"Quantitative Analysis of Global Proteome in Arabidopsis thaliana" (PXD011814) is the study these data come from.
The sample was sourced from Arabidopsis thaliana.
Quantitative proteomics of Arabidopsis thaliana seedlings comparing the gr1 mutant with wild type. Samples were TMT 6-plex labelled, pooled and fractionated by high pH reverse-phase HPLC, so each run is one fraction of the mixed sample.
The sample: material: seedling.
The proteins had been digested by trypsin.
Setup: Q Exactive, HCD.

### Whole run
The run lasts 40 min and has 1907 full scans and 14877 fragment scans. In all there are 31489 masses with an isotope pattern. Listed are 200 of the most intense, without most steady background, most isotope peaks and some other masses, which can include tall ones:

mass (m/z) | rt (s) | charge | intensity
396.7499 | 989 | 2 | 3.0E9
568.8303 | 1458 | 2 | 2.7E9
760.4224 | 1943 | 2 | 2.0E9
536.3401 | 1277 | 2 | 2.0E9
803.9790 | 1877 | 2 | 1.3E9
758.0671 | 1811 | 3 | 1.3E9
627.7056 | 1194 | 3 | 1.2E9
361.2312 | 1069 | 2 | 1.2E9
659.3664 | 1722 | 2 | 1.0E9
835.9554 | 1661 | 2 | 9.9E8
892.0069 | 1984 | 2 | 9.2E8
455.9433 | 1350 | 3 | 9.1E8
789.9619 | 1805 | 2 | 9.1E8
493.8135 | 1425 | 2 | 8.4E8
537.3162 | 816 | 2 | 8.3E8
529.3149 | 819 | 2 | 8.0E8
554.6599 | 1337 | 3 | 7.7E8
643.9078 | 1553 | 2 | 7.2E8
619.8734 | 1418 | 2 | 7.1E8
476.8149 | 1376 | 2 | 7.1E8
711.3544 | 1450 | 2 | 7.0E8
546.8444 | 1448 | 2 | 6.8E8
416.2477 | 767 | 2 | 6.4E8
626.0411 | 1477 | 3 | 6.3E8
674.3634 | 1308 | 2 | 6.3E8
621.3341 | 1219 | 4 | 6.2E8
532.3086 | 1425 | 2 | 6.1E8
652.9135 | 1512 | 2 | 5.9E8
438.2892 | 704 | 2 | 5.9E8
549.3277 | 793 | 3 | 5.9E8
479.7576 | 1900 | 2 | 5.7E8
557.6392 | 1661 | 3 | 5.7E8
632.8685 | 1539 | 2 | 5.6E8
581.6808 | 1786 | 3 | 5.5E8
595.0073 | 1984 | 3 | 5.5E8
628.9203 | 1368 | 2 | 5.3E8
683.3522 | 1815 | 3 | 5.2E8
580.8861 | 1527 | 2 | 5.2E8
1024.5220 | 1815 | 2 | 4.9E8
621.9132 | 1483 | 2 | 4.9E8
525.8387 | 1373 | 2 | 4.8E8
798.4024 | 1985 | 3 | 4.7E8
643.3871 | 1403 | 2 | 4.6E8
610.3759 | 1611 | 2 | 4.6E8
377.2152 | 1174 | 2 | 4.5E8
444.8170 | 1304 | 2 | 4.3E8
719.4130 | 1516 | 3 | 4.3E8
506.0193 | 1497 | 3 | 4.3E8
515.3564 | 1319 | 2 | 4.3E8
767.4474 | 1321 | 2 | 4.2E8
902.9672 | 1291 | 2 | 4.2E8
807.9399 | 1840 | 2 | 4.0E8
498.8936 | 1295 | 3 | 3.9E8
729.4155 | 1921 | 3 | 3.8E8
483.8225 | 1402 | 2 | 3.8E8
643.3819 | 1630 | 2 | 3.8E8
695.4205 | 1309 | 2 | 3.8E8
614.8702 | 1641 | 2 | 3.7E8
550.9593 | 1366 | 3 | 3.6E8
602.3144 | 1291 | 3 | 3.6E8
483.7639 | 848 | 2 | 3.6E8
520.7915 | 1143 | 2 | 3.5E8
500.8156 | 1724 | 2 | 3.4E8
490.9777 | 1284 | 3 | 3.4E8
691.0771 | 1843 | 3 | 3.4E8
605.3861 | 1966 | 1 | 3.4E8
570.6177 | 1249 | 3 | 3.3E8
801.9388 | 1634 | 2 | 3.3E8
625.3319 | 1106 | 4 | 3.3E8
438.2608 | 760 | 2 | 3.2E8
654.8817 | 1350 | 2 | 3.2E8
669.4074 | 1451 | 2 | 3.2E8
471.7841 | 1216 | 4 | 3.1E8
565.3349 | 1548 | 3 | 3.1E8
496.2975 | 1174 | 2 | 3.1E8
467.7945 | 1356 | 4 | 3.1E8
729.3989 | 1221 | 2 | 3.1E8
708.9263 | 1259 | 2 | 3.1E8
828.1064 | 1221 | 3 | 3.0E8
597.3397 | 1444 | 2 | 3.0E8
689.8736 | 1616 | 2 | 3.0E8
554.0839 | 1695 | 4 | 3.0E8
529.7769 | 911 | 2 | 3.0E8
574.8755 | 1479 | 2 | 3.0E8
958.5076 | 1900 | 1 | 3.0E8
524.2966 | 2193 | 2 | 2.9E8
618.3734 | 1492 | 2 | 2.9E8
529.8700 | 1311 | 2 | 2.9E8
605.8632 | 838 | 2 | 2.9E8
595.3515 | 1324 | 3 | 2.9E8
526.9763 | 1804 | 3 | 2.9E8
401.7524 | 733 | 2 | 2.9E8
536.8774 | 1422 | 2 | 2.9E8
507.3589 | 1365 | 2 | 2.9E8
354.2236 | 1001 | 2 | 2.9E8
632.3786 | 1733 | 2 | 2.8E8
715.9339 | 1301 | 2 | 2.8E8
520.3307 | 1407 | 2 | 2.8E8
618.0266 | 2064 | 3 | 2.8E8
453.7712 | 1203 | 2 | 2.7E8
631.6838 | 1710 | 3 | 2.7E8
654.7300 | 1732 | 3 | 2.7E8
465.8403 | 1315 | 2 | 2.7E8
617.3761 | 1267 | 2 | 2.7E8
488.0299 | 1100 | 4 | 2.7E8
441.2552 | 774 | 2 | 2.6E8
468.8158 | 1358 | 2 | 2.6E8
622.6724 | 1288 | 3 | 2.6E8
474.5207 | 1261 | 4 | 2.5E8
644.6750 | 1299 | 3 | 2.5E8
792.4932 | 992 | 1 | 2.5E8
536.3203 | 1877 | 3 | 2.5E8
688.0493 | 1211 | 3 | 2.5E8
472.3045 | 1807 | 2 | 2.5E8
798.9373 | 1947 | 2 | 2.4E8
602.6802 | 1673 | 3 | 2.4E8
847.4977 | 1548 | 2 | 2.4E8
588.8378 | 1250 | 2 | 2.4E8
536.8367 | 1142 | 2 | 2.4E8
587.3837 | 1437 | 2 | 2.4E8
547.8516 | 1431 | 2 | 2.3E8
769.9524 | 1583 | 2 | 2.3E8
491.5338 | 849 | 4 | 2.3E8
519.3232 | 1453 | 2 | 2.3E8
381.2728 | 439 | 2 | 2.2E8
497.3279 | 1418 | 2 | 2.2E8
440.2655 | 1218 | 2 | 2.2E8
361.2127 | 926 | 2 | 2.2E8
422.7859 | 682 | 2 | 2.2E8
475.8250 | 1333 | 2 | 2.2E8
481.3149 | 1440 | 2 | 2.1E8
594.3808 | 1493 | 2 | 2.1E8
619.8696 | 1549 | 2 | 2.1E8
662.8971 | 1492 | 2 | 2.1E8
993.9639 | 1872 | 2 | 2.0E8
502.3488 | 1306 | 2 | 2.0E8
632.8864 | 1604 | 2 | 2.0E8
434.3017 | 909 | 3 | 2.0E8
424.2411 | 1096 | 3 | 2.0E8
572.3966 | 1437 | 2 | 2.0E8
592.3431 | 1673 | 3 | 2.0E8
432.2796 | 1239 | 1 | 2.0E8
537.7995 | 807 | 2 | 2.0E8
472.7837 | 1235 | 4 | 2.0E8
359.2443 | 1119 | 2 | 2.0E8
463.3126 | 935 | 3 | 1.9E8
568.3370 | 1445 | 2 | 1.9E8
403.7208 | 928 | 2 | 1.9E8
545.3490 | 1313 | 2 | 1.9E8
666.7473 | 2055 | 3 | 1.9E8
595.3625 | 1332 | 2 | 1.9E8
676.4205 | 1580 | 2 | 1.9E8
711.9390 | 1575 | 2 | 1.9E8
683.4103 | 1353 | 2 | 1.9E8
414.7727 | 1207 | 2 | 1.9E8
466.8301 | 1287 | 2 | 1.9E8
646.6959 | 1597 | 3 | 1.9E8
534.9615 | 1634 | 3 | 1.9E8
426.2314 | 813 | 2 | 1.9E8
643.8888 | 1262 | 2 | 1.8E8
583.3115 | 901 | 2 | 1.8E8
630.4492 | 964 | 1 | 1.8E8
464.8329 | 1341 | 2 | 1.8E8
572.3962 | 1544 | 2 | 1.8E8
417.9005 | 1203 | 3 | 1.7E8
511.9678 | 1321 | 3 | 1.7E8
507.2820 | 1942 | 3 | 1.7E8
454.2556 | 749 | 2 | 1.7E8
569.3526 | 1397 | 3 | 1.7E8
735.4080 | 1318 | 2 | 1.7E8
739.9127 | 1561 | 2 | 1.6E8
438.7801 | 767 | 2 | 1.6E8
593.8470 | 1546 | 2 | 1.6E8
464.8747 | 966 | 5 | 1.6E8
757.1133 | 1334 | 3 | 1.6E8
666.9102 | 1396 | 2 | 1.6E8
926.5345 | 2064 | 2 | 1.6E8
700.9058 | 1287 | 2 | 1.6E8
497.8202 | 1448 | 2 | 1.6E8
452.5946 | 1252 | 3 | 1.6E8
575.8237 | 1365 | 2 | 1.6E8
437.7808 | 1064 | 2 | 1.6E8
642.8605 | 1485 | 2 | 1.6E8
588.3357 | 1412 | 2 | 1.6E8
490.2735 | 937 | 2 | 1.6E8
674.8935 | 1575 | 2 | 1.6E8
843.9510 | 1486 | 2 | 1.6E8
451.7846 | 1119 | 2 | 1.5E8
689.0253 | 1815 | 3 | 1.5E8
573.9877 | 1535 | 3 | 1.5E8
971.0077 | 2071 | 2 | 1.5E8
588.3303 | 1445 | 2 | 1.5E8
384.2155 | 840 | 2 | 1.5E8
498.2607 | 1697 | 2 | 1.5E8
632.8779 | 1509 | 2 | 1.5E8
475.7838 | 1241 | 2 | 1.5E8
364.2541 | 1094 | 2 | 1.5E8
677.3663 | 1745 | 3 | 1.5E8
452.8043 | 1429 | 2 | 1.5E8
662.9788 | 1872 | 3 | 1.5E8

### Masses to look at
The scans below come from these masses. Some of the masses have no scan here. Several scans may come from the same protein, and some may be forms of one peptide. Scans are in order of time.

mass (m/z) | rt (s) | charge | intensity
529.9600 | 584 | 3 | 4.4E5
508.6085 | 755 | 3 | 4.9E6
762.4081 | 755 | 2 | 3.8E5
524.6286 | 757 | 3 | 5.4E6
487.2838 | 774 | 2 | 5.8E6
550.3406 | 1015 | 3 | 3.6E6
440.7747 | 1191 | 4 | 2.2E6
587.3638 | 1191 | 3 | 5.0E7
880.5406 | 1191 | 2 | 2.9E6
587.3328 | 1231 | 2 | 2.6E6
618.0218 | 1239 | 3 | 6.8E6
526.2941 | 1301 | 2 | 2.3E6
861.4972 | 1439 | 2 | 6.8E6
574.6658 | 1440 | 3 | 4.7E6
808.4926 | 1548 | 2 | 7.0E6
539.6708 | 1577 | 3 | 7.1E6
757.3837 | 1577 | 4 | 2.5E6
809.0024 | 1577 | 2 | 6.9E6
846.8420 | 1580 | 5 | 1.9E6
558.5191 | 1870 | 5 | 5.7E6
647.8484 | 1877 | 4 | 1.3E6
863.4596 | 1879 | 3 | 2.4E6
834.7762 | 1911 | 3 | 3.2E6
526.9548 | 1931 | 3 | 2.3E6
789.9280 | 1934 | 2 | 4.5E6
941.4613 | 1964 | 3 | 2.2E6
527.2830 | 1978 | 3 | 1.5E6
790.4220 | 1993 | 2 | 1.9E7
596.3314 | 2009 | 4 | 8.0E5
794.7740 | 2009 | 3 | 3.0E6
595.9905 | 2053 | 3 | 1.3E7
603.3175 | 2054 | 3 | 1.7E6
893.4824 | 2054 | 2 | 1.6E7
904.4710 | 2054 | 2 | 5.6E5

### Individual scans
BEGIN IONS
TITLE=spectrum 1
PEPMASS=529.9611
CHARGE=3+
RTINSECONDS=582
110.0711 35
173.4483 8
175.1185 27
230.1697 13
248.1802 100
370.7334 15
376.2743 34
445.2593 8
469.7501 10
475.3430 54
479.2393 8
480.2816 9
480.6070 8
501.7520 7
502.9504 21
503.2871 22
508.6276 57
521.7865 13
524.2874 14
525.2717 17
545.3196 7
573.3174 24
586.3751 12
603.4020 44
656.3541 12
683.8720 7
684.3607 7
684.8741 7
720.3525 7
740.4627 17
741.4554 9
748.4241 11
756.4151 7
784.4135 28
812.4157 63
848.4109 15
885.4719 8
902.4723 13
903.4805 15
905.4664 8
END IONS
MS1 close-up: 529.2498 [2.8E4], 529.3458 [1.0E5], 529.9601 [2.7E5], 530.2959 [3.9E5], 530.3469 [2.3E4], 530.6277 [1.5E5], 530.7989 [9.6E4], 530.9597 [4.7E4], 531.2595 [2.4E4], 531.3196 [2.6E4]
Peak identities: Imm-H = 110.0711; intact tag = 230.1697; y4^2 = 370.7334; y1 = 376.2743; b2 = 445.2593; y2 = 475.3430; precursor-64^3 = 508.6276; precursor-17^3 = 524.2874; a3 = 545.3196; b3 = 573.3174; y3-17 = 586.3751; y3 = 603.4020; b4-64 = 656.3541; b4 = 720.3525; y4 = 740.4627; b5-64 = 784.4135; b5 = 848.4109
Proposed sequence: (+229.16)-TNQM(+15.99)QHQVK(+229.16)
Estimated confidence: 0.99
From: WD-40 repeat-containing protein MSI3 (MSI3, O22469) (or a close relative)

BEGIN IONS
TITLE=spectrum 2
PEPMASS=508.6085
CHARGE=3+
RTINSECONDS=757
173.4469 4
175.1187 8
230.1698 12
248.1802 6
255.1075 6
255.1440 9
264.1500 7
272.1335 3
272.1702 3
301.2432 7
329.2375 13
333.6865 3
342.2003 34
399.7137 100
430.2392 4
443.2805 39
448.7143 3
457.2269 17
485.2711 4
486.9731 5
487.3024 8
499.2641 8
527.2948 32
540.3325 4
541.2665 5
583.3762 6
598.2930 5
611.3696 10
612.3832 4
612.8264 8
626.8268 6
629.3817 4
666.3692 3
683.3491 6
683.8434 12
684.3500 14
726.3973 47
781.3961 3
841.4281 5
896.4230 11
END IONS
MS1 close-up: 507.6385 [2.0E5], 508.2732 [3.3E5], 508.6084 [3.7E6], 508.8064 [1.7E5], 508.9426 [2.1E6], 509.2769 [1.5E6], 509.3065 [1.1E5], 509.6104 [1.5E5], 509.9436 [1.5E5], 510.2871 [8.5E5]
Peak identities: y1 = 175.1187; intact tag = 230.1698; y2-17 = 255.1440; y5^2 = 264.1500; int(DR) = 272.1335; y2 = 272.1702; a1 = 301.2432; b1 = 329.2375; y6-17^2 = 333.6865; y6^2 = 342.2003; y7^2 = 399.7137; y4 = 430.2392; b2 = 443.2805; y8-17^2 = 448.7143; y8^2 = 457.2269; b7^2 = 499.2641; y5 = 527.2948; b3 = 540.3325; y10^2 = 541.2665; a4 = 583.3762; y11^2 = 598.2930; b4 = 611.3696; b10^2 = 626.8268; y6-17 = 666.3692; b5 = 726.3973; y7-17 = 781.3961; b6 = 841.4281; y8-17 = 896.4230
Proposed sequence: (+229.16)-VNPAN(+0.98)DRPSAPR
Estimated confidence: 0.99
From: Glycine-rich RNA-binding protein 2, mitochondrial (RBG2, Q9SVM8)

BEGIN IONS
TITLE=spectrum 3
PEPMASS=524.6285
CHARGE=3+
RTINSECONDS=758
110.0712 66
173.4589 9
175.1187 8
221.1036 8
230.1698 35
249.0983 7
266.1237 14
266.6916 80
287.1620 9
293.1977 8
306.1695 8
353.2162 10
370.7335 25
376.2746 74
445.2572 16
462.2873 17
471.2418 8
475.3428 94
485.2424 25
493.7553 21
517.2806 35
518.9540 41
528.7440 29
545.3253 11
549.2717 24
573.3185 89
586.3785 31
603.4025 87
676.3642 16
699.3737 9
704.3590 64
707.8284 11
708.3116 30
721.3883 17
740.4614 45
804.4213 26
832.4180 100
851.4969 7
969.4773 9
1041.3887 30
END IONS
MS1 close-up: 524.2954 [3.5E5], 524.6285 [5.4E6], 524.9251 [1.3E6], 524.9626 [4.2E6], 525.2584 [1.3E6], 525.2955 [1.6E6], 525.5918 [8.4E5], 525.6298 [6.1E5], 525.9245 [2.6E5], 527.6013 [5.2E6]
Against scan 1, the neutral mass is about 16.00 Da lighter. Recurring here: that scan's b2, b3, y1, y2, y3, y4 and y4^2. Moved by the same mass: that scan's b4 to 704.3590, b5 to 832.4180.
Peak identities: Imm-H = 110.0712; intact tag = 230.1698; int(QH) = 266.1237; y4^2 = 370.7335; y1 = 376.2746; b2 = 445.2572; y2 = 475.3428; b6^2 = 485.2424; precursor-17^3 = 518.9540; a3 = 545.3253; b7^2 = 549.2717; b3 = 573.3185; y3-17 = 586.3785; y3 = 603.4025; a4 = 676.3642; b4 = 704.3590; y4 = 740.4614; a5 = 804.4213; b5 = 832.4180; y5-17 = 851.4969; b6 = 969.4773
Proposed sequence: (+229.16)-TNQMQHQVK(+229.16)
Estimated confidence: 0.99
From: WD-40 repeat-containing protein MSI3 (MSI3, O22469) (or a close relative)

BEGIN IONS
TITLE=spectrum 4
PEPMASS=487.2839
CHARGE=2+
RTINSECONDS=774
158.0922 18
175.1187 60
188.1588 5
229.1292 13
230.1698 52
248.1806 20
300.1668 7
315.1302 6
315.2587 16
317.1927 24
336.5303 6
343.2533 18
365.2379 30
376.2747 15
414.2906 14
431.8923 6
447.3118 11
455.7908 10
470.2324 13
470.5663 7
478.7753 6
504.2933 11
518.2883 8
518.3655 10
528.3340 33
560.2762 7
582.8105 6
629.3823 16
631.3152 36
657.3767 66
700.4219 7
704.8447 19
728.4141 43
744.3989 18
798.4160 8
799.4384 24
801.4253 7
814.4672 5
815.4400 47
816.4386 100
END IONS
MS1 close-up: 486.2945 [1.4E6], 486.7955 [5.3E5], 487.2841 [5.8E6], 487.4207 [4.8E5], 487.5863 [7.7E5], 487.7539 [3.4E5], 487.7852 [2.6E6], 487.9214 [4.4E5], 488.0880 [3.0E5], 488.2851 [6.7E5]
Peak identities: y1-17 = 158.0922; y1 = 175.1187; y2-17 = 229.1292; intact tag = 230.1698; y3-17 = 300.1668; int(AQD) = 315.1302; a1 = 315.2587; y3 = 317.1927; b1 = 343.2533; b2 = 414.2906; precursor-17^2 = 478.7753; y5 = 560.2762; a4 = 629.3823; y6 = 631.3152; b4 = 657.3767; a5 = 700.4219; b5 = 728.4141
Proposed sequence: (+229.16)-IAQDAAR
Estimated confidence: 0.50
Runners-up: (+229.16)-IANEAAR [0.25]

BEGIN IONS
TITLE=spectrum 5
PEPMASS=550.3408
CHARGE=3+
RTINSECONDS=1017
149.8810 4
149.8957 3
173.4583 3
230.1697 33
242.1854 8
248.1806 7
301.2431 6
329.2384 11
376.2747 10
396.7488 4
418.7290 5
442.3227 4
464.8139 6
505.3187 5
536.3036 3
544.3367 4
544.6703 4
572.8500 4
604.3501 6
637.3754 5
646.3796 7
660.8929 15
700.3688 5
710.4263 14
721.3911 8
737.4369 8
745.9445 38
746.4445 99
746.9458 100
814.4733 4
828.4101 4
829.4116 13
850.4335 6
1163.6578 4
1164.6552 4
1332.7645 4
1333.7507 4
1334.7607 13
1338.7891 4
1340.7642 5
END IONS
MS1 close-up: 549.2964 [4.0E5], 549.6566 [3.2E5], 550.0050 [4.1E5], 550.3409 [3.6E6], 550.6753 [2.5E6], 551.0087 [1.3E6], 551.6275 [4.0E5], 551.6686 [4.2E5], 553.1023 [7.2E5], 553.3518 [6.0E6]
Peak identities: intact tag = 230.1697; a1 = 301.2431; b1 = 329.2384; y1 = 376.2747; b2 = 442.3227; b4^2 = 464.8139; y2 = 505.3187; precursor-18^3 = 544.3367; precursor-17^3 = 544.6703; b6^2 = 572.8500; y6^2 = 604.3501; b7^2 = 637.3754; y7^2 = 660.8929; y4 = 721.3911; y5 = 850.4335
Proposed sequence: (+229.16)-VIK(+229.16)ESEEK(+229.16)
Estimated confidence: 0.99
From: Glutathione S-transferase F10 (GSTF10, P42761)

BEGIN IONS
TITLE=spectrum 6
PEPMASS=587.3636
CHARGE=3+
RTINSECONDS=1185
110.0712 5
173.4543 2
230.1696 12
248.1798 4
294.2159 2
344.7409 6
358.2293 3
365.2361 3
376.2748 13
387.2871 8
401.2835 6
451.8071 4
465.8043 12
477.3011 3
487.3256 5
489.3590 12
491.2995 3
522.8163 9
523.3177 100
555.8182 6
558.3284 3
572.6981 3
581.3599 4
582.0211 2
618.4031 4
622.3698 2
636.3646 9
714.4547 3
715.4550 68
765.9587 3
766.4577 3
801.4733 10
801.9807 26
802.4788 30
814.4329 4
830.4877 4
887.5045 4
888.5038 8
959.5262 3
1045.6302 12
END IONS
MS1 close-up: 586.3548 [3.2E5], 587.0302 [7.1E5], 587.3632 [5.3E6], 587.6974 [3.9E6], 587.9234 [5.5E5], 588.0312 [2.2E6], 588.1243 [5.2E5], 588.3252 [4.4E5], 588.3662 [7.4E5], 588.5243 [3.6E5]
Peak identities: intact tag = 230.1696; b1^2 = 294.2159; b2^2 = 344.7409; y4^2 = 358.2293; y1 = 376.2748; b3^2 = 401.2835; b4^2 = 465.8043; y2 = 489.3590; b5^2 = 523.3177; precursor-18^3 = 581.3599; y3 = 618.4031; b7^2 = 636.3646; y4 = 715.4550; y5 = 830.4877; y6 = 959.5262; b5 = 1045.6302
Proposed sequence: (+229.16)-K(+229.16)TIEDPEIK(+229.16)
Estimated confidence: 0.99
From: ERBB-3 BINDING PROTEIN 1 (EBP1, Q96327)

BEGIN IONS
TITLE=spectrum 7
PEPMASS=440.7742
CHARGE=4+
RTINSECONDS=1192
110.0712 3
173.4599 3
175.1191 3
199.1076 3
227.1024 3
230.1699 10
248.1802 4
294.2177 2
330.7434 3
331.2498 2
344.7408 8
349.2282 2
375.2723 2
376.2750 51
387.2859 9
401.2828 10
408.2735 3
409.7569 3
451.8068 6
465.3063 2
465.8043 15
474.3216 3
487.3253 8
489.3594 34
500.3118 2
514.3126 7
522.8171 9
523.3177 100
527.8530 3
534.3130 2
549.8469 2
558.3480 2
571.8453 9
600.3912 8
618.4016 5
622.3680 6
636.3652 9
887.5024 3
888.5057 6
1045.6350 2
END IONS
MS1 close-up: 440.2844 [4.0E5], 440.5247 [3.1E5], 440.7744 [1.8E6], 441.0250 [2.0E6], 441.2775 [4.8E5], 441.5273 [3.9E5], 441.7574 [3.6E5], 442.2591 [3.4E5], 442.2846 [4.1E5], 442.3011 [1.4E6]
Same neutral mass as scan 6, at another charge and at about the same time. The peaks in common include scan 6's b3^2, b4^2, b5, b5^2, b7^2, y1, y2 and y3.
Peak identities: int(PE-28) = 199.1076; int(PE) = 227.1024; intact tag = 230.1699; b1^2 = 294.2177; b2^2 = 344.7408; y4-18^2 = 349.2282; y1 = 376.2750; b3^2 = 401.2828; b4^2 = 465.8043; y2 = 489.3594; b5-18^2 = 514.3126; b5^2 = 523.3177; b6^2 = 571.8453; y3-18 = 600.3912; y3 = 618.4016; b7^2 = 636.3652; b5 = 1045.6350
Proposed sequence: (+229.16)-K(+229.16)TIEDPEIK(+229.16)
Estimated confidence: 0.99
From: ERBB-3 BINDING PROTEIN 1 (EBP1, Q96327)

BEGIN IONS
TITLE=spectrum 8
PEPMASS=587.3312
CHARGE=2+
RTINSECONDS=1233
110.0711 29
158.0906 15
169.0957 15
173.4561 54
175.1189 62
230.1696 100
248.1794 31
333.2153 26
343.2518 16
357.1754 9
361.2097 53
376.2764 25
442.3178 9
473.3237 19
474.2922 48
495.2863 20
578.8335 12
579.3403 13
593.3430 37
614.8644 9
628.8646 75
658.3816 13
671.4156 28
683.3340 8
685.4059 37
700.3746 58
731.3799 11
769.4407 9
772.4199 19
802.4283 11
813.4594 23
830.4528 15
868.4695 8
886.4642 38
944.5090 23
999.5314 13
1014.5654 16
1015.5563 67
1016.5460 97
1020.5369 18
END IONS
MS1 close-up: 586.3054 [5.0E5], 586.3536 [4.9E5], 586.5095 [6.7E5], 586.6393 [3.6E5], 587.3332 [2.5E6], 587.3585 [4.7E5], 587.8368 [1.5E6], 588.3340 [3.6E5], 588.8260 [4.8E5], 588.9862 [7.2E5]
Peak identities: y1-17 = 158.0906; y1 = 175.1189; intact tag = 230.1696; a1 = 333.2153; b1 = 361.2097; b2 = 474.2922; b4 = 658.3816; y6-17 = 683.3340; y6 = 700.3746; b5 = 772.4199; y7 = 813.4594; b6-18 = 868.4695; b6 = 886.4642; b7 = 999.5314
Proposed sequence: (+229.16)-MLPSNNLR
Estimated confidence: 0.85
From: At1g01640 (At3g01790, Q7XA68)

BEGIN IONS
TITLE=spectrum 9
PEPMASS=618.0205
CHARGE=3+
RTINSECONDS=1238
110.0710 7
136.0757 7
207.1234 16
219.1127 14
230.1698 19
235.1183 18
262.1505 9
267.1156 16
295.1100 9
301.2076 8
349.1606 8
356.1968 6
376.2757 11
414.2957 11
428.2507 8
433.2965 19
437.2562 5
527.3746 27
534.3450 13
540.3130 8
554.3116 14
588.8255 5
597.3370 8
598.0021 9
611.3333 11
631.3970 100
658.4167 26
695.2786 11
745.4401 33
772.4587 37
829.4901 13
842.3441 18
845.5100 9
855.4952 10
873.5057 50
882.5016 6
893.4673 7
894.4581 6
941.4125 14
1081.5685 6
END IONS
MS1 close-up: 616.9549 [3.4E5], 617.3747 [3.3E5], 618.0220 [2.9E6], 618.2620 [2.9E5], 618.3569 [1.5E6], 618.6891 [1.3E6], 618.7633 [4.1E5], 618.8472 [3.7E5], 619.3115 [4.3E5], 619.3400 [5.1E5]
Peak identities: Imm-H = 110.0710; int(PH-28) = 207.1234; intact tag = 230.1698; int(PH) = 235.1183; b1 = 301.2076; int(PHN) = 349.1606; y1 = 376.2757; b2 = 414.2957; y2 = 433.2965; b3 = 527.3746; y3 = 534.3450; b8^2 = 554.3116; y9-18^2 = 588.8255; b9^2 = 611.3333; y4 = 631.3970; b4 = 658.4167; y5 = 745.4401; b5 = 772.4587; a6 = 845.5100; b6-18 = 855.4952; b6 = 873.5057; y6 = 882.5016
Proposed sequence: (+229.16)-AILMNTPHNPTGK(+229.16)
Estimated confidence: 0.99
From: DIS3-like exonuclease 2 (AT9943_LOCUS5762, A0A7G2E6X0)

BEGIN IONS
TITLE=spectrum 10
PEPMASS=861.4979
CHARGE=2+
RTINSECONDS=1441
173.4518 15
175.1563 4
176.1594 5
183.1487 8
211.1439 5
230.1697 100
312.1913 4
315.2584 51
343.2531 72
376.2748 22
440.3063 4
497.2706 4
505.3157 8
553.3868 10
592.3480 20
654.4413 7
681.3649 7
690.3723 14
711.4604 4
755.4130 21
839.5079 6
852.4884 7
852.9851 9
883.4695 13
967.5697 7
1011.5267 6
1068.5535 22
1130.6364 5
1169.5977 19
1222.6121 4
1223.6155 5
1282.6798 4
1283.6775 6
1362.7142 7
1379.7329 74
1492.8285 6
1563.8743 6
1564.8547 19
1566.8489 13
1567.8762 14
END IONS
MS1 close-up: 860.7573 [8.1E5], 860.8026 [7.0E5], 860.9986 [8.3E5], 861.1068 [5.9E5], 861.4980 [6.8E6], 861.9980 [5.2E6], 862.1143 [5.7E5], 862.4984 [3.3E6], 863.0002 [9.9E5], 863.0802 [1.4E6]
Peak identities: int(PL-28) = 183.1487; int(PL) = 211.1439; intact tag = 230.1697; int(PLT) = 312.1913; a1 = 315.2584; b1 = 343.2531; y1 = 376.2748; b2 = 440.3063; int(PLTGQ) = 497.2706; y2 = 505.3157; b3 = 553.3868; y3 = 592.3480; b4 = 654.4413; y10-18^2 = 681.3649; y10^2 = 690.3723; b5 = 711.4604; y4 = 755.4130; b6 = 839.5079; precursor-18^2 = 852.4884; precursor-17^2 = 852.9851; y5 = 883.4695; b7 = 967.5697; y6 = 1011.5267; y7 = 1068.5535; b8 = 1130.6364; y8 = 1169.5977; y9 = 1282.6798; y9 M+1 = 1283.6775; y10-17 = 1362.7142; y10 = 1379.7329
Proposed sequence: (+229.16)-LPLTGQQYSEK(+229.16)
Estimated confidence: 0.99
From: Chalcone--flavanone isomerase 1 (CHI1, P41088)

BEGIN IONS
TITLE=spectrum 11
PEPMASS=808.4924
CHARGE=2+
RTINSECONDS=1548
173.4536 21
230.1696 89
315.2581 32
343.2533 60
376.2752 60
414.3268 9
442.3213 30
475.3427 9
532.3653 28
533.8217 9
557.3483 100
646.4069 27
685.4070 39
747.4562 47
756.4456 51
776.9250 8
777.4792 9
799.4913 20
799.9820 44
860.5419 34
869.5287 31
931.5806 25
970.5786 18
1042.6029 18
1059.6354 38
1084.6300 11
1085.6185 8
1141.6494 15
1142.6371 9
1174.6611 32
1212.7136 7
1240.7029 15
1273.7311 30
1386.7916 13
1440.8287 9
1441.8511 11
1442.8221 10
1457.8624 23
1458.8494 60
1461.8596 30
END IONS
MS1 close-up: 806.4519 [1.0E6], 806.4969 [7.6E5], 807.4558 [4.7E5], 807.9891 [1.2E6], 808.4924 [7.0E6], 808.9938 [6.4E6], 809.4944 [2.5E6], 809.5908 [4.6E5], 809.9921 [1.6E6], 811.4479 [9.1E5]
Peak identities: intact tag = 230.1696; a1 = 315.2581; b1 = 343.2533; y1 = 376.2752; a2 = 414.3268; b2 = 442.3213; y2 = 475.3427; y3 = 532.3653; b3 = 557.3483; y4 = 646.4069; b4 = 685.4070; y5 = 747.4562; b5 = 756.4456; precursor-18^2 = 799.4913; precursor-17^2 = 799.9820; y6 = 860.5419; b6 = 869.5287; y7 = 931.5806; b7 = 970.5786; y8-17 = 1042.6029; y8 = 1059.6354; b8 = 1084.6300; b9 = 1141.6494; y9 = 1174.6611; a10 = 1212.7136; b10 = 1240.7029; y10 = 1273.7311
Proposed sequence: (+229.16)-LVDQALTNGVK(+229.16)
Estimated confidence: 0.99
From: CBBY-like protein (CBBY, Q94K71)

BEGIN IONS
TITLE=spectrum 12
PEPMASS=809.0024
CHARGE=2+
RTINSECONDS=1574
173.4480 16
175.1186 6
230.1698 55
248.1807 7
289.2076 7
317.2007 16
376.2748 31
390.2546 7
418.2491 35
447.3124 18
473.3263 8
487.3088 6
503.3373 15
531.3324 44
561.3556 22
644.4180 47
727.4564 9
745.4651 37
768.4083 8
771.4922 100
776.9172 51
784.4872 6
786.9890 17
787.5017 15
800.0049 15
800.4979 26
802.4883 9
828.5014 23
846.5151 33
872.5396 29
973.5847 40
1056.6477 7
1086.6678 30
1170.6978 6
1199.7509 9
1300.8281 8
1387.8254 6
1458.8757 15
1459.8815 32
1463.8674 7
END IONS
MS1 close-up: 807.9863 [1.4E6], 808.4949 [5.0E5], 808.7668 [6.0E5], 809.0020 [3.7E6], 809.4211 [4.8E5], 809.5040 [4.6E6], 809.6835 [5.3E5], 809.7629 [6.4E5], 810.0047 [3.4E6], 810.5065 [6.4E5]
Peak identities: intact tag = 230.1698; a1 = 289.2076; b1 = 317.2007; y1 = 376.2748; a2 = 390.2546; b2 = 418.2491; y2 = 447.3124; a3 = 503.3373; b3 = 531.3324; y3 = 561.3556; b4 = 644.4180; b5-18 = 727.4564; b5 = 745.4651; y5 = 771.4922; precursor-18^2 = 800.0049; b6-18 = 828.5014; b6 = 846.5151; y6 = 872.5396; y7 = 973.5847; b8 = 1056.6477; y8 = 1086.6678; b9 = 1170.6978; y9 = 1199.7509
Proposed sequence: (+229.16)-STILTTPLNAK(+229.16)
Estimated confidence: 0.90
Runners-up: (+229.16)-STLLTTPINAK(+229.16) [0.10]
From: UDP-glycosyltransferase 73B1 (UGT73B1, Q8VZE9) (or a close relative)

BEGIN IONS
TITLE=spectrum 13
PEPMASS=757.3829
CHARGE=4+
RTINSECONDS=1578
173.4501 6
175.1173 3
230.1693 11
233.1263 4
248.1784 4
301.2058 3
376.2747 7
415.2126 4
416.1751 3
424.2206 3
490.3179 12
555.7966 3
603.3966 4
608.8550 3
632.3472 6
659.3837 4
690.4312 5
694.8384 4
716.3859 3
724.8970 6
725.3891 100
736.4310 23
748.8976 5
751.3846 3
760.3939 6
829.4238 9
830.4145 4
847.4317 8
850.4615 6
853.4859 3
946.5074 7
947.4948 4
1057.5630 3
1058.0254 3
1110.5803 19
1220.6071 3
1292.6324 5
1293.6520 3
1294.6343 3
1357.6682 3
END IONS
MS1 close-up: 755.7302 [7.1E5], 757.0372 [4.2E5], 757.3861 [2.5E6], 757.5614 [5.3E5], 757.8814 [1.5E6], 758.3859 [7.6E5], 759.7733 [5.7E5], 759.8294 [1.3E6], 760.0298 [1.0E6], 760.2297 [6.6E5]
Peak identities: intact tag = 230.1693; b1 = 301.2058; y1 = 376.2747; int(NVDS) = 416.1751; y2 = 490.3179; y7^2 = 555.7966; y3 = 603.3966; b4 = 632.3472; y4 = 690.4312; b5 = 760.3939; b6-18 = 829.4238; b6-17 = 830.4145; b6 = 847.4317; y5 = 850.4615; b7 = 946.5074; y7 = 1110.5803
Proposed sequence: (+229.16)-ATTEQSVGGDNVDSNVLPYC(+57.02)SINK(+229.16)
Estimated confidence: 0.90
From: Isoform 2 of PGR5-like protein 1A, chloroplastic (PGRL1A, Q8H112-2)

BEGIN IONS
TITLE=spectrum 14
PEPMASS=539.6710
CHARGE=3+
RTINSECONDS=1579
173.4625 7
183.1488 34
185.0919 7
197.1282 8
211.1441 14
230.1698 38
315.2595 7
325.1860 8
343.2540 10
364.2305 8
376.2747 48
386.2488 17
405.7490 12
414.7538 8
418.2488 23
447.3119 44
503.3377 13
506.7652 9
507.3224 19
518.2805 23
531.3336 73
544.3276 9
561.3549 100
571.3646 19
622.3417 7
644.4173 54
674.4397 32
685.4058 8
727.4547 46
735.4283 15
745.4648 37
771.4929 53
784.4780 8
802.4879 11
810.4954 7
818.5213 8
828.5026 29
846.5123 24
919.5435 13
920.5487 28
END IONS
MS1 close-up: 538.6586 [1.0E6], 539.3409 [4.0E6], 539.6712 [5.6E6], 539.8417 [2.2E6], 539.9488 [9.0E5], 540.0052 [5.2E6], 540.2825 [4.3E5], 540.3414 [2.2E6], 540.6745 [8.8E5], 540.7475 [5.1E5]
Same neutral mass as scan 12, at another charge and at about the same time. Recurring here: scan 12's b3, b4, b5, b6, y1, y2, y3 and y5.
Peak identities: int(PL-28) = 183.1488; int(PL) = 211.1441; intact tag = 230.1698; int(PLN) = 325.1860; y1 = 376.2747; y5^2 = 386.2488; b2 = 418.2488; y2 = 447.3119; a3 = 503.3377; b3 = 531.3336; y3-17 = 544.3276; y3 = 561.3549; b4 = 644.4173; y4 = 674.4397; b5-18 = 727.4547; b5 = 745.4648; y5 = 771.4929; a6 = 818.5213; b6-18 = 828.5026; b6 = 846.5123
Proposed sequence: (+229.16)-STILTTPLNAK(+229.16)
Estimated confidence: 0.90
Runners-up: (+229.16)-STLLTTPINAK(+229.16) [0.10]
From: UDP-glycosyltransferase 73B1 (UGT73B1, Q8VZE9) (or a close relative)

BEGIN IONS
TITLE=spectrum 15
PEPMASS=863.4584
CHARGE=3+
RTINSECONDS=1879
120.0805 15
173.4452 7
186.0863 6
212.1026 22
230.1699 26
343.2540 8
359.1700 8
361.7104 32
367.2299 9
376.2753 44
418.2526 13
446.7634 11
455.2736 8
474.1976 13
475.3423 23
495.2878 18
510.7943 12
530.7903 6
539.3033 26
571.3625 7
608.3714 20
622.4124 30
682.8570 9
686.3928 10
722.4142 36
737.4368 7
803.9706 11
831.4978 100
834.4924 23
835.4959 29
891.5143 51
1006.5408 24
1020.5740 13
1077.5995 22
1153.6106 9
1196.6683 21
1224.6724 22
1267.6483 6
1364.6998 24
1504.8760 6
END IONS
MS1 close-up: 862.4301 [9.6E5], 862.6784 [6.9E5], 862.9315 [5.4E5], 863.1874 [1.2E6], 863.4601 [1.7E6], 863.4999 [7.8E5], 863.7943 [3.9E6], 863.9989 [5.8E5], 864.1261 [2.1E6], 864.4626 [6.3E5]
Peak identities: Imm-F = 120.0805; int(GQ) = 186.0863; int(PN) = 212.1026; intact tag = 230.1699; int(FPN) = 359.1700; b5^2 = 361.7104; b1 = 367.2299; y1 = 376.2753; b6^2 = 418.2526; b7^2 = 446.7634; int(PNFD) = 474.1976; y2 = 475.3423; b3 = 495.2878; b8^2 = 510.7943; b9-17^2 = 530.7903; b9^2 = 539.3033; b4 = 608.3714; y3 = 622.4124; y10^2 = 682.8570; b5 = 722.4142; y4 = 737.4368; y5 = 834.4924; b6 = 835.4959; y6 = 891.5143; y7 = 1006.5408; b8 = 1020.5740; b9 = 1077.5995; y8 = 1153.6106; a10 = 1196.6683; b10 = 1224.6724; y9 = 1267.6483; y10 = 1364.6998
Proposed sequence: (+229.16)-HGAINLGQGFPNFDGPDFVK(+229.16)
Estimated confidence: 0.99
From: DIS3-like exonuclease 2 (AT9943_LOCUS5762, A0A7G2E6X0)

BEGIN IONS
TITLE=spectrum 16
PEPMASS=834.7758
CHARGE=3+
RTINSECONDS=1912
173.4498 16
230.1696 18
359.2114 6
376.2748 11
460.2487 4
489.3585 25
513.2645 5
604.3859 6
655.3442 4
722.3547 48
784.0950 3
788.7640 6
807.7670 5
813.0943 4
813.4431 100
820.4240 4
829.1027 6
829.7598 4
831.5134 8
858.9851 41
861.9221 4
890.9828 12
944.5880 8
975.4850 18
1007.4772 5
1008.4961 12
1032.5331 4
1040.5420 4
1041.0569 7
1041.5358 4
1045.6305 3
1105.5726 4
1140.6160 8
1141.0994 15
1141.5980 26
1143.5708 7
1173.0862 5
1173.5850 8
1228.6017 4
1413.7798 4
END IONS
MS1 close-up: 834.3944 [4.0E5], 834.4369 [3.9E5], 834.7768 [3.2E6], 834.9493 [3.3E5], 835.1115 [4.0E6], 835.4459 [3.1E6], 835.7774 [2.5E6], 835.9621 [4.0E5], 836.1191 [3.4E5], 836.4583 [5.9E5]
Peak identities: intact tag = 230.1696; b1 = 359.2114; y1 = 376.2748; y2 = 489.3585; b6^2 = 513.2645; y3 = 604.3859; b4 = 722.3547; precursor-64^3 = 813.4431; precursor-17^3 = 829.1027; y5 = 831.5134; y13-64^2 = 858.9851; y13^2 = 890.9828; y6 = 944.5880; b15^2 = 1007.4772; b6-17 = 1008.4961; y7 = 1045.6305
Proposed sequence: (+229.16)-ETFDFRPGM(+15.99)MTINLDLK(+229.16)
Estimated confidence: 0.50
Runners-up: (+229.16)-ETFDFRPGMM(+15.99)TINLDLK(+229.16) [0.50]
From: S-adenosylmethionine synthase 2 (SAM2, P17562)

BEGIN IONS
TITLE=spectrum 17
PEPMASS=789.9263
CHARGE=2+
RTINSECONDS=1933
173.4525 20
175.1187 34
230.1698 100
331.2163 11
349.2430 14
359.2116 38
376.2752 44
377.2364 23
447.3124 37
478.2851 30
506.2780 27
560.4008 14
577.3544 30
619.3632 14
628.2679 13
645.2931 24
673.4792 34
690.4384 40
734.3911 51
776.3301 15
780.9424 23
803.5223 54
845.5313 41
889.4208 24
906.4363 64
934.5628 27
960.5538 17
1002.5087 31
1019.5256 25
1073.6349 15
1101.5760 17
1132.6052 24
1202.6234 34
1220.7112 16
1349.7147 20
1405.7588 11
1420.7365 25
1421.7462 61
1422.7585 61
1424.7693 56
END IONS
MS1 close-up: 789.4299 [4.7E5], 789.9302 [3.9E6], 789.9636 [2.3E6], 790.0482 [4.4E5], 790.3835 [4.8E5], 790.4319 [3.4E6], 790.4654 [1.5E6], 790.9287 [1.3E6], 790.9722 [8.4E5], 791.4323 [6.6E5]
Peak identities: y1 = 175.1187; intact tag = 230.1698; a1 = 349.2430; b1 = 377.2364; b2 = 478.2851; b3 = 577.3544; y6-17 = 628.2679; y6 = 645.2931; b4 = 690.4384; y7 = 776.3301; b5 = 803.5223; y8 = 889.4208; b6 = 934.5628; y9 = 1002.5087; y10 = 1101.5760; y11 = 1202.6234
Proposed sequence: (+229.16)-FTVLLMPNGSDR
Estimated confidence: 0.99
From: ERBB-3 BINDING PROTEIN 1 (EBP1, Q96327)

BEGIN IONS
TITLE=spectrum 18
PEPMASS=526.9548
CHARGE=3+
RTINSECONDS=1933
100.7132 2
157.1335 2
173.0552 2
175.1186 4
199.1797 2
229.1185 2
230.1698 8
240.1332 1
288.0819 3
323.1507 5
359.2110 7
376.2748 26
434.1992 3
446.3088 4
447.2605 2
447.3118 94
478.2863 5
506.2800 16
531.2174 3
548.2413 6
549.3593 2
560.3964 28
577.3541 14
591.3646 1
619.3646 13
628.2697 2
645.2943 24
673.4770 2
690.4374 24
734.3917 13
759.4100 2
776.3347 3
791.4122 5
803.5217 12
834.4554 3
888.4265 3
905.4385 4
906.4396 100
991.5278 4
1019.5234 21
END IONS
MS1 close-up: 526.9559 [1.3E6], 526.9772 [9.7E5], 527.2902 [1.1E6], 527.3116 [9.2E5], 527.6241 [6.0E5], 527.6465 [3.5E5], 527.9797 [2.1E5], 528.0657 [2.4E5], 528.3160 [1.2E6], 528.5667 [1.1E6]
The same neutral mass as scan 17, at another charge and at about the same time. The peaks in common include scan 17's b2, b3, b4, b5, y1, y6 and y7.
Peak identities: y1 = 175.1186; intact tag = 230.1698; y6^2 = 323.1507; y4 = 434.1992; b2 = 478.2863; y5-17 = 531.2174; y5 = 548.2413; a3 = 549.3593; b3 = 577.3541; y6-17 = 628.2697; y6 = 645.2943; b4 = 690.4374; y7 = 776.3347; b5 = 803.5217
Proposed sequence: (+229.16)-FTVLLMPNGSDR
Estimated confidence: 0.99
From: ERBB-3 BINDING PROTEIN 1 (EBP1, Q96327)

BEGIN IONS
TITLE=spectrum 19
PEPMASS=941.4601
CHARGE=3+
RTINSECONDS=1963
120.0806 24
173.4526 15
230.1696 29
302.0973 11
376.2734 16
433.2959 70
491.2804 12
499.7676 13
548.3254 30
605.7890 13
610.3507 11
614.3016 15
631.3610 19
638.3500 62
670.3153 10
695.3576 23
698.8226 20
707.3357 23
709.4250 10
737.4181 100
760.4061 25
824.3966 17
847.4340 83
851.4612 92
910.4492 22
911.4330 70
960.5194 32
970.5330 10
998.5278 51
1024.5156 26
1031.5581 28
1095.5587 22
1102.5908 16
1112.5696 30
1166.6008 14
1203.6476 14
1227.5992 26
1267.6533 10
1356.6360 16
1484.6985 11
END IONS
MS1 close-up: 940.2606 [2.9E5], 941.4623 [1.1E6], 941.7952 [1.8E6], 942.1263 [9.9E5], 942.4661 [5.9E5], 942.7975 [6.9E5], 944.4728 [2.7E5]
Peak identities: Imm-F = 120.0806; intact tag = 230.1696; int(DEG) = 302.0973; y1 = 376.2734; y2 = 433.2959; b3 = 491.2804; y3 = 548.3254; a4 = 610.3507; y4-64 = 631.3610; b4 = 638.3500; y4 = 695.3576; a5 = 709.4250; b5 = 737.4181; y5-64 = 760.4061; y5 = 824.3966; y6-64 = 847.4340; b6 = 851.4612; y6 = 911.4330; y7-64 = 960.5194; a7 = 970.5330; b7 = 998.5278; y7 = 1024.5156; y8-64 = 1031.5581; y8 = 1095.5587; y9-64 = 1102.5908; b8 = 1112.5696; y9 = 1166.6008; y10-64 = 1203.6476; b9 = 1227.5992; b10 = 1356.6360; b12 = 1484.6985
Proposed sequence: (+229.16)-GFGFVNFNDEGAATAAISEM(+15.99)DGK(+229.16)
Estimated confidence: 0.99
From: Glycine-rich RNA-binding protein 2, mitochondrial (RBG2, Q9SVM8)

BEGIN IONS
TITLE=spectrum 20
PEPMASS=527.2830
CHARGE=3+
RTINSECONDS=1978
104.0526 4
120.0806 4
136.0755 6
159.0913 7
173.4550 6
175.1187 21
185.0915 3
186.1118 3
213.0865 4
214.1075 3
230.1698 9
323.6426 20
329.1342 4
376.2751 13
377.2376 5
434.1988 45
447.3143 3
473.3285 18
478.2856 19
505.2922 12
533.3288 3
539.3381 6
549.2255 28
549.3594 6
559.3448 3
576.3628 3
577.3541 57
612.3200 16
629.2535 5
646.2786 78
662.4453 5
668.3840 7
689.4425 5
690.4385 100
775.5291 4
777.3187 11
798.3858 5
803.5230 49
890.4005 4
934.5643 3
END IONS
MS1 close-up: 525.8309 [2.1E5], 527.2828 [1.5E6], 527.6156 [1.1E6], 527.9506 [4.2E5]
Against scan 18, this peptide measures about 0.98 Da heavier. Recurring here: that scan's b2, b3, b4, b5, y1 and y4. Shifted by that mass, divided by the ion's charge: scan 18's y5 to 549.2255, y6 to 646.2786, y6^2 to 323.6426, y7 to 777.3187.
Peak identities: Imm-M = 104.0526; Imm-F = 120.0806; y1 = 175.1187; int(PN(+0.98)-28) = 185.0915; int(PN(+0.98)) = 213.0865; intact tag = 230.1698; y6^2 = 323.6426; b1 = 377.2376; y4 = 434.1988; b2 = 478.2856; y5 = 549.2255; a3 = 549.3594; b3-18 = 559.3448; b3 = 577.3541; y6-17 = 629.2535; y6 = 646.2786; a4 = 662.4453; b4 = 690.4385; a5 = 775.5291; y7 = 777.3187; b5 = 803.5230; y8 = 890.4005; b6 = 934.5643
Proposed sequence: (+229.16)-FTVLLMPN(+0.98)GSDR
Estimated confidence: 0.99
From: ERBB-3 BINDING PROTEIN 1 (EBP1, Q96327)

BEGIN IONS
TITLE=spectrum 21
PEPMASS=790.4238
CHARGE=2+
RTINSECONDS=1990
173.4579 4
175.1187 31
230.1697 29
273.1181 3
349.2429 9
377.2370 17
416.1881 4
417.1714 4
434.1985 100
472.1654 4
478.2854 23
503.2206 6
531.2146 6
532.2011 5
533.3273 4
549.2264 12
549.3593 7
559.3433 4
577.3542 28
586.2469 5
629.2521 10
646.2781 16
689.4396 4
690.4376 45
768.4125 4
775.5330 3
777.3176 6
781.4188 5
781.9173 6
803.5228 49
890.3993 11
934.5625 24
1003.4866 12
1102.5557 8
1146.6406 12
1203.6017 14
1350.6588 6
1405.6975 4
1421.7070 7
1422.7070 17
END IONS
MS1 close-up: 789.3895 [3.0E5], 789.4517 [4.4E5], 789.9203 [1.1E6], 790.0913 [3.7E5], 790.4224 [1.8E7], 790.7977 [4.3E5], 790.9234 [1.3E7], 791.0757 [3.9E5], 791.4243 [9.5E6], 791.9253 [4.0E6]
Same neutral mass as scan 20, at another charge and at about the same time. Shared peaks include scan 20's b5, b6, y1, y4, y5, y6, y7 and y8.
Peak identities: y1 = 175.1187; intact tag = 230.1697; y2-17 = 273.1181; a1 = 349.2429; b1 = 377.2370; y4-18 = 416.1881; y4-17 = 417.1714; y4 = 434.1985; int(PN(+0.98)GSD) = 472.1654; b2 = 478.2854; y5-18 = 531.2146; y5-17 = 532.2011; y5 = 549.2264; a3 = 549.3593; b3-18 = 559.3433; b3 = 577.3542; y6-17 = 629.2521; y6 = 646.2781; b4 = 690.4376; y7 = 777.3176; precursor-18^2 = 781.4188; precursor-18^2 M+1 = 781.9173; b5 = 803.5228; y8 = 890.3993; b6 = 934.5625; y9 = 1003.4866; y10 = 1102.5557; b8 = 1146.6406; y11 = 1203.6017
Proposed sequence: (+229.16)-FTVLLMPN(+0.98)GSDR
Estimated confidence: 0.99
From: ERBB-3 BINDING PROTEIN 1 (EBP1, Q96327)

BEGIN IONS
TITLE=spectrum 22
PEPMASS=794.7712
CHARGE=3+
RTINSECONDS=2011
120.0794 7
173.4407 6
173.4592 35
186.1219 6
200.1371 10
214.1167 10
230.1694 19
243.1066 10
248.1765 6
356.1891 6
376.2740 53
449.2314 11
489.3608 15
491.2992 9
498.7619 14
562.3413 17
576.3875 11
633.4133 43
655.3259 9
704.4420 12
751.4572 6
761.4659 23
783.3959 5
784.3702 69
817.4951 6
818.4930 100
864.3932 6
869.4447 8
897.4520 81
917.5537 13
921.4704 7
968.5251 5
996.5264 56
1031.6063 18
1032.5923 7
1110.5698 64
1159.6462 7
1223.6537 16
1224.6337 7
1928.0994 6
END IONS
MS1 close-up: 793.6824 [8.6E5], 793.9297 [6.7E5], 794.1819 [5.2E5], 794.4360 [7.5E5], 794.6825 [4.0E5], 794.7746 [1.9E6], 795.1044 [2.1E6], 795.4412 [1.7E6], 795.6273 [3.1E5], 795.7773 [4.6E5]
Peak identities: Imm-F = 120.0794; int(VN-28) = 186.1219; int(VN) = 214.1167; intact tag = 230.1694; int(QN) = 243.1066; int(NIQ) = 356.1891; y1 = 376.2740; y2 = 489.3608; y3 = 576.3875; y4 = 633.4133; b3 = 655.3259; y5 = 704.4420; y6 = 761.4659; b4 = 784.3702; y7 = 818.4930; b5 = 897.4520; y8 = 917.5537; a6 = 968.5251; b6 = 996.5264; y9 = 1031.6063; b7 = 1110.5698; y10 = 1159.6462; b8 = 1223.6537
Proposed sequence: (+229.16)-DYFELVNIQNVGGAGSIK(+229.16)
Estimated confidence: 0.99
From: Expansin-A11 (EXPA11, Q9LNU3)

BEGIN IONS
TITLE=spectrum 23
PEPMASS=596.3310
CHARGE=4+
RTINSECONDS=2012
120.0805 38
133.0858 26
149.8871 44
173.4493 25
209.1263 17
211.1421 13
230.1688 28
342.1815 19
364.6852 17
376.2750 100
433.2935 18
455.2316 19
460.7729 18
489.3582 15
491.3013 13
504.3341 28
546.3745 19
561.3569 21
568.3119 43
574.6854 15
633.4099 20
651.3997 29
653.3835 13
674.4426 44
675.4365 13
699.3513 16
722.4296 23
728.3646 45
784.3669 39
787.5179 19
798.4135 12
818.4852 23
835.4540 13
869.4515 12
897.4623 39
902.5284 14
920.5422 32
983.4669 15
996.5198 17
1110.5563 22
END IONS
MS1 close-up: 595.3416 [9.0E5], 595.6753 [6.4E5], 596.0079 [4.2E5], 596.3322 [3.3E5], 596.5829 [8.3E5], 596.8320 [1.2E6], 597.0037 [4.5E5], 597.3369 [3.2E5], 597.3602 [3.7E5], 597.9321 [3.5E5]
The same neutral mass as scan 22, at another charge and at about the same time. Recurring here: that scan's b4, b5, b6, b7, y1, y2, y4 and y7.
Peak identities: Imm-F = 120.0805; intact tag = 230.1688; y1 = 376.2750; y2 = 489.3582; y4 = 633.4099; b4 = 784.3669; y7 = 818.4852; a5 = 869.4515; b5 = 897.4623; b6 = 996.5198; b7 = 1110.5563
Proposed sequence: (+229.16)-DYFELVNIQNVGGAGSIK(+229.16)
Estimated confidence: 0.90
From: Expansin-A11 (EXPA11, Q9LNU3)

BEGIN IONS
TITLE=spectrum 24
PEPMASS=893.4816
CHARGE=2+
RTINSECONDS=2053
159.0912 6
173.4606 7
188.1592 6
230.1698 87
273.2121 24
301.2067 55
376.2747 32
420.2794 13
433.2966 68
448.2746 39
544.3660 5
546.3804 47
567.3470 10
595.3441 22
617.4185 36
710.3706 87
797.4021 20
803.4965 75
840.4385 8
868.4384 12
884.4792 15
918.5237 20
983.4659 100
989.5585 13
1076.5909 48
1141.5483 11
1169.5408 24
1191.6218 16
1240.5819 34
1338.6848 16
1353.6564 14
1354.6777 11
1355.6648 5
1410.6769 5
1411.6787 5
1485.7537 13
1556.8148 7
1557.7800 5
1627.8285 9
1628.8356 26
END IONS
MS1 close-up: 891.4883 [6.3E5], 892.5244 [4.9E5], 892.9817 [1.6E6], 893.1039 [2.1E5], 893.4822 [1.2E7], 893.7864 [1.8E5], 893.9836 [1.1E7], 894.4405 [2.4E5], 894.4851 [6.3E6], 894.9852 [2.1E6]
Peak identities: Imm-W = 159.0912; intact tag = 230.1698; a1 = 273.2121; b1 = 301.2067; y1 = 376.2747; a2 = 420.2794; y2 = 433.2966; b2 = 448.2746; y3 = 546.3804; a3 = 567.3470; b3 = 595.3441; y4 = 617.4185; b4 = 710.3706; b5 = 797.4021; y5 = 803.4965; a6 = 840.4385; b6 = 868.4384; precursor-18^2 = 884.4792; y6 = 918.5237; b7 = 983.4659; y7 = 989.5585; y8 = 1076.5909; a8 = 1141.5483; b8 = 1169.5408; y9 = 1191.6218; b9 = 1240.5819; y10 = 1338.6848; b10 = 1353.6564; b11 = 1410.6769; b11 M+1 = 1411.6787; y11 = 1485.7537
Proposed sequence: (+229.16)-AFFDSADWALGK(+229.16)
Estimated confidence: 0.99
From: hypothetical protein (AT9943_LOCUS5059, A0A7G2E7P8)

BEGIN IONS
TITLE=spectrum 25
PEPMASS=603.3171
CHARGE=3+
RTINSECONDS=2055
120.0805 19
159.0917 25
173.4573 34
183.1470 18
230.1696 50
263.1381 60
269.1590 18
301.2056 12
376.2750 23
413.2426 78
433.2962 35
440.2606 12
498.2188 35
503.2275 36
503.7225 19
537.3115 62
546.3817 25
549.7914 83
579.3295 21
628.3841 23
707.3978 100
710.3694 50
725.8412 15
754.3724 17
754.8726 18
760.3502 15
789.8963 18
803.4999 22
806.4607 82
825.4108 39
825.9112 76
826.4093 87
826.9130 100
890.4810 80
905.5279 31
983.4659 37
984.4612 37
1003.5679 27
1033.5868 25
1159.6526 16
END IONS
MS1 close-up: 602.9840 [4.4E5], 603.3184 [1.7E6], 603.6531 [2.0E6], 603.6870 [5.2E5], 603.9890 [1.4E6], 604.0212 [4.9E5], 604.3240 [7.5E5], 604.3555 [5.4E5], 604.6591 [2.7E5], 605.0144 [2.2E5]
Against scan 24, this peptide measures about 21.98 Da heavier. Recurring here: scan 24's b1, b4, y1, y2, y3 and y5.
Peak identities: Imm-F = 120.0805; Imm-W = 159.0917; intact tag = 230.1696; b1 = 301.2056; y1 = 376.2750; y2 = 433.2962; y3 = 546.3817; y8^2 = 549.7914; b4 = 710.3694; y11^2 = 754.3724; y11^2 M+1 = 754.8726; y5 = 803.4999
Proposed sequence: (+229.16)-AFFDSADWALGK(+229.16) with a sodium ion in place of a proton (+21.982 Da); the site is not settled
Estimated confidence: 0.90
From: hypothetical protein (AT9943_LOCUS5059, A0A7G2E7P8)

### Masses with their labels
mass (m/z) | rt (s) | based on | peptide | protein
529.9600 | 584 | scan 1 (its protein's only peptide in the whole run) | (+229.16)-TNQM(+15.99)QHQVK(+229.16) | MSI3 (or a close relative) (rests on one peptide)
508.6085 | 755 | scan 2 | (+229.16)-VNPAN(+0.98)DRPSAPR | RBG2
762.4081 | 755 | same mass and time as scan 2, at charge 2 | (+229.16)-VNPAN(+0.98)DRPSAPR | RBG2
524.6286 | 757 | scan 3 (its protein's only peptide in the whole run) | (+229.16)-TNQMQHQVK(+229.16) | MSI3 (or a close relative) (rests on one peptide)
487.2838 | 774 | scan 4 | (+229.16)-IAQDAAR (uncertain) | -
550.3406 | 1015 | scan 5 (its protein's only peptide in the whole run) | (+229.16)-VIK(+229.16)ESEEK(+229.16) | GSTF10 (rests on one peptide)
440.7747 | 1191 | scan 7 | (+229.16)-K(+229.16)TIEDPEIK(+229.16) | EBP1
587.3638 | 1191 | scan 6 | (+229.16)-K(+229.16)TIEDPEIK(+229.16) | EBP1
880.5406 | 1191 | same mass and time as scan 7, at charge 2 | (+229.16)-K(+229.16)TIEDPEIK(+229.16) | EBP1
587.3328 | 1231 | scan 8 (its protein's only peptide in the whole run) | (+229.16)-MLPSNNLR | At1g01640 (Q7XA68) (rests on one peptide)
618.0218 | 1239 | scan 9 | (+229.16)-AILMNTPHNPTGK(+229.16) | DIS3-like exonuclease 2 (A0A7G2E6X0)
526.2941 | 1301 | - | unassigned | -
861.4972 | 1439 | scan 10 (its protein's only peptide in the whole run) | (+229.16)-LPLTGQQYSEK(+229.16) | CHI1 (rests on one peptide)
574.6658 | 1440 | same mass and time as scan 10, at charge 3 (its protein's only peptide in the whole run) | (+229.16)-LPLTGQQYSEK(+229.16) | CHI1 (rests on one peptide)
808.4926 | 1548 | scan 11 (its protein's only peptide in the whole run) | (+229.16)-LVDQALTNGVK(+229.16) | CBBY (rests on one peptide)
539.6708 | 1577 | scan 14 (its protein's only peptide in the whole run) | (+229.16)-STILTTPLNAK(+229.16) | UGT73B1 (or a close relative) (rests on one peptide)
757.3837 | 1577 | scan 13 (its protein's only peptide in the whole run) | (+229.16)-ATTEQSVGGDNVDSNVLPYC(+57.02)SINK(+229.16) | PGRL1A (rests on one peptide)
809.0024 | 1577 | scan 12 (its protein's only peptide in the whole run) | (+229.16)-STILTTPLNAK(+229.16) | UGT73B1 (or a close relative) (rests on one peptide)
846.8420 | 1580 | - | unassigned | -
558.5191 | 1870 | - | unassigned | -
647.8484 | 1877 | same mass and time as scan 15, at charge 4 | (+229.16)-HGAINLGQGFPNFDGPDFVK(+229.16) | DIS3-like exonuclease 2 (A0A7G2E6X0)
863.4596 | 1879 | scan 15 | (+229.16)-HGAINLGQGFPNFDGPDFVK(+229.16) | DIS3-like exonuclease 2 (A0A7G2E6X0)
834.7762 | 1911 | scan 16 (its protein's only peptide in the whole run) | (+229.16)-ETFDFRPGM(+15.99)MTINLDLK(+229.16) (site uncertain) | SAM2 (rests on one peptide)
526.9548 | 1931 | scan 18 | (+229.16)-FTVLLMPNGSDR | EBP1
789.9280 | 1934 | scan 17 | (+229.16)-FTVLLMPNGSDR | EBP1
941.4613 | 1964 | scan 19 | (+229.16)-GFGFVNFNDEGAATAAISEM(+15.99)DGK(+229.16) | RBG2
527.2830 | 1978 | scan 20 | (+229.16)-FTVLLMPN(+0.98)GSDR | EBP1
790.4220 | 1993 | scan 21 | (+229.16)-FTVLLMPN(+0.98)GSDR | EBP1
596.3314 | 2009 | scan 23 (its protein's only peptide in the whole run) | (+229.16)-DYFELVNIQNVGGAGSIK(+229.16) | EXPA11 (rests on one peptide)
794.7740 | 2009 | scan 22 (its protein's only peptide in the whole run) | (+229.16)-DYFELVNIQNVGGAGSIK(+229.16) | EXPA11 (rests on one peptide)
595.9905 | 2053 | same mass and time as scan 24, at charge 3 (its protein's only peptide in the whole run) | (+229.16)-AFFDSADWALGK(+229.16) | hypothetical protein (A0A7G2E7P8) (rests on one peptide)
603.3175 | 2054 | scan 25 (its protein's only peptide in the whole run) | (+229.16)-AFFDSADWALGK(+229.16) and a sodium ion in place of a proton (+21.982 Da), position not fixed by the fragments | hypothetical protein (A0A7G2E7P8) (rests on one peptide)
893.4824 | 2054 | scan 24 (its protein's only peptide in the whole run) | (+229.16)-AFFDSADWALGK(+229.16) | hypothetical protein (A0A7G2E7P8) (rests on one peptide)
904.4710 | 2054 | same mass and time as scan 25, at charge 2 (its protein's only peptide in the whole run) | (+229.16)-AFFDSADWALGK(+229.16), carrying a sodium ion in place of a proton (+21.982 Da) at an undetermined site | hypothetical protein (A0A7G2E7P8) (rests on one peptide)

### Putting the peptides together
- Scans 2 and 19: 2 peptides of Glycine-rich RNA-binding protein 2, mitochondrial (RBG2, Q9SVM8). These scans cover residues 77-99 and 108-119 of its 158 residues.
- Scans 6, 7, 17, 18, 20 and 21: 2 peptides of ERBB-3 BINDING PROTEIN 1 (EBP1, Q96327). These scans cover residues 318-329 and 341-349 of its 392 residues.
- Scans 9 and 15: 2 peptides of DIS3-like exonuclease 2 (AT9943_LOCUS5762, A0A7G2E6X0). These scans cover residues 1132-1151 and 1268-1280 of its 1493 residues.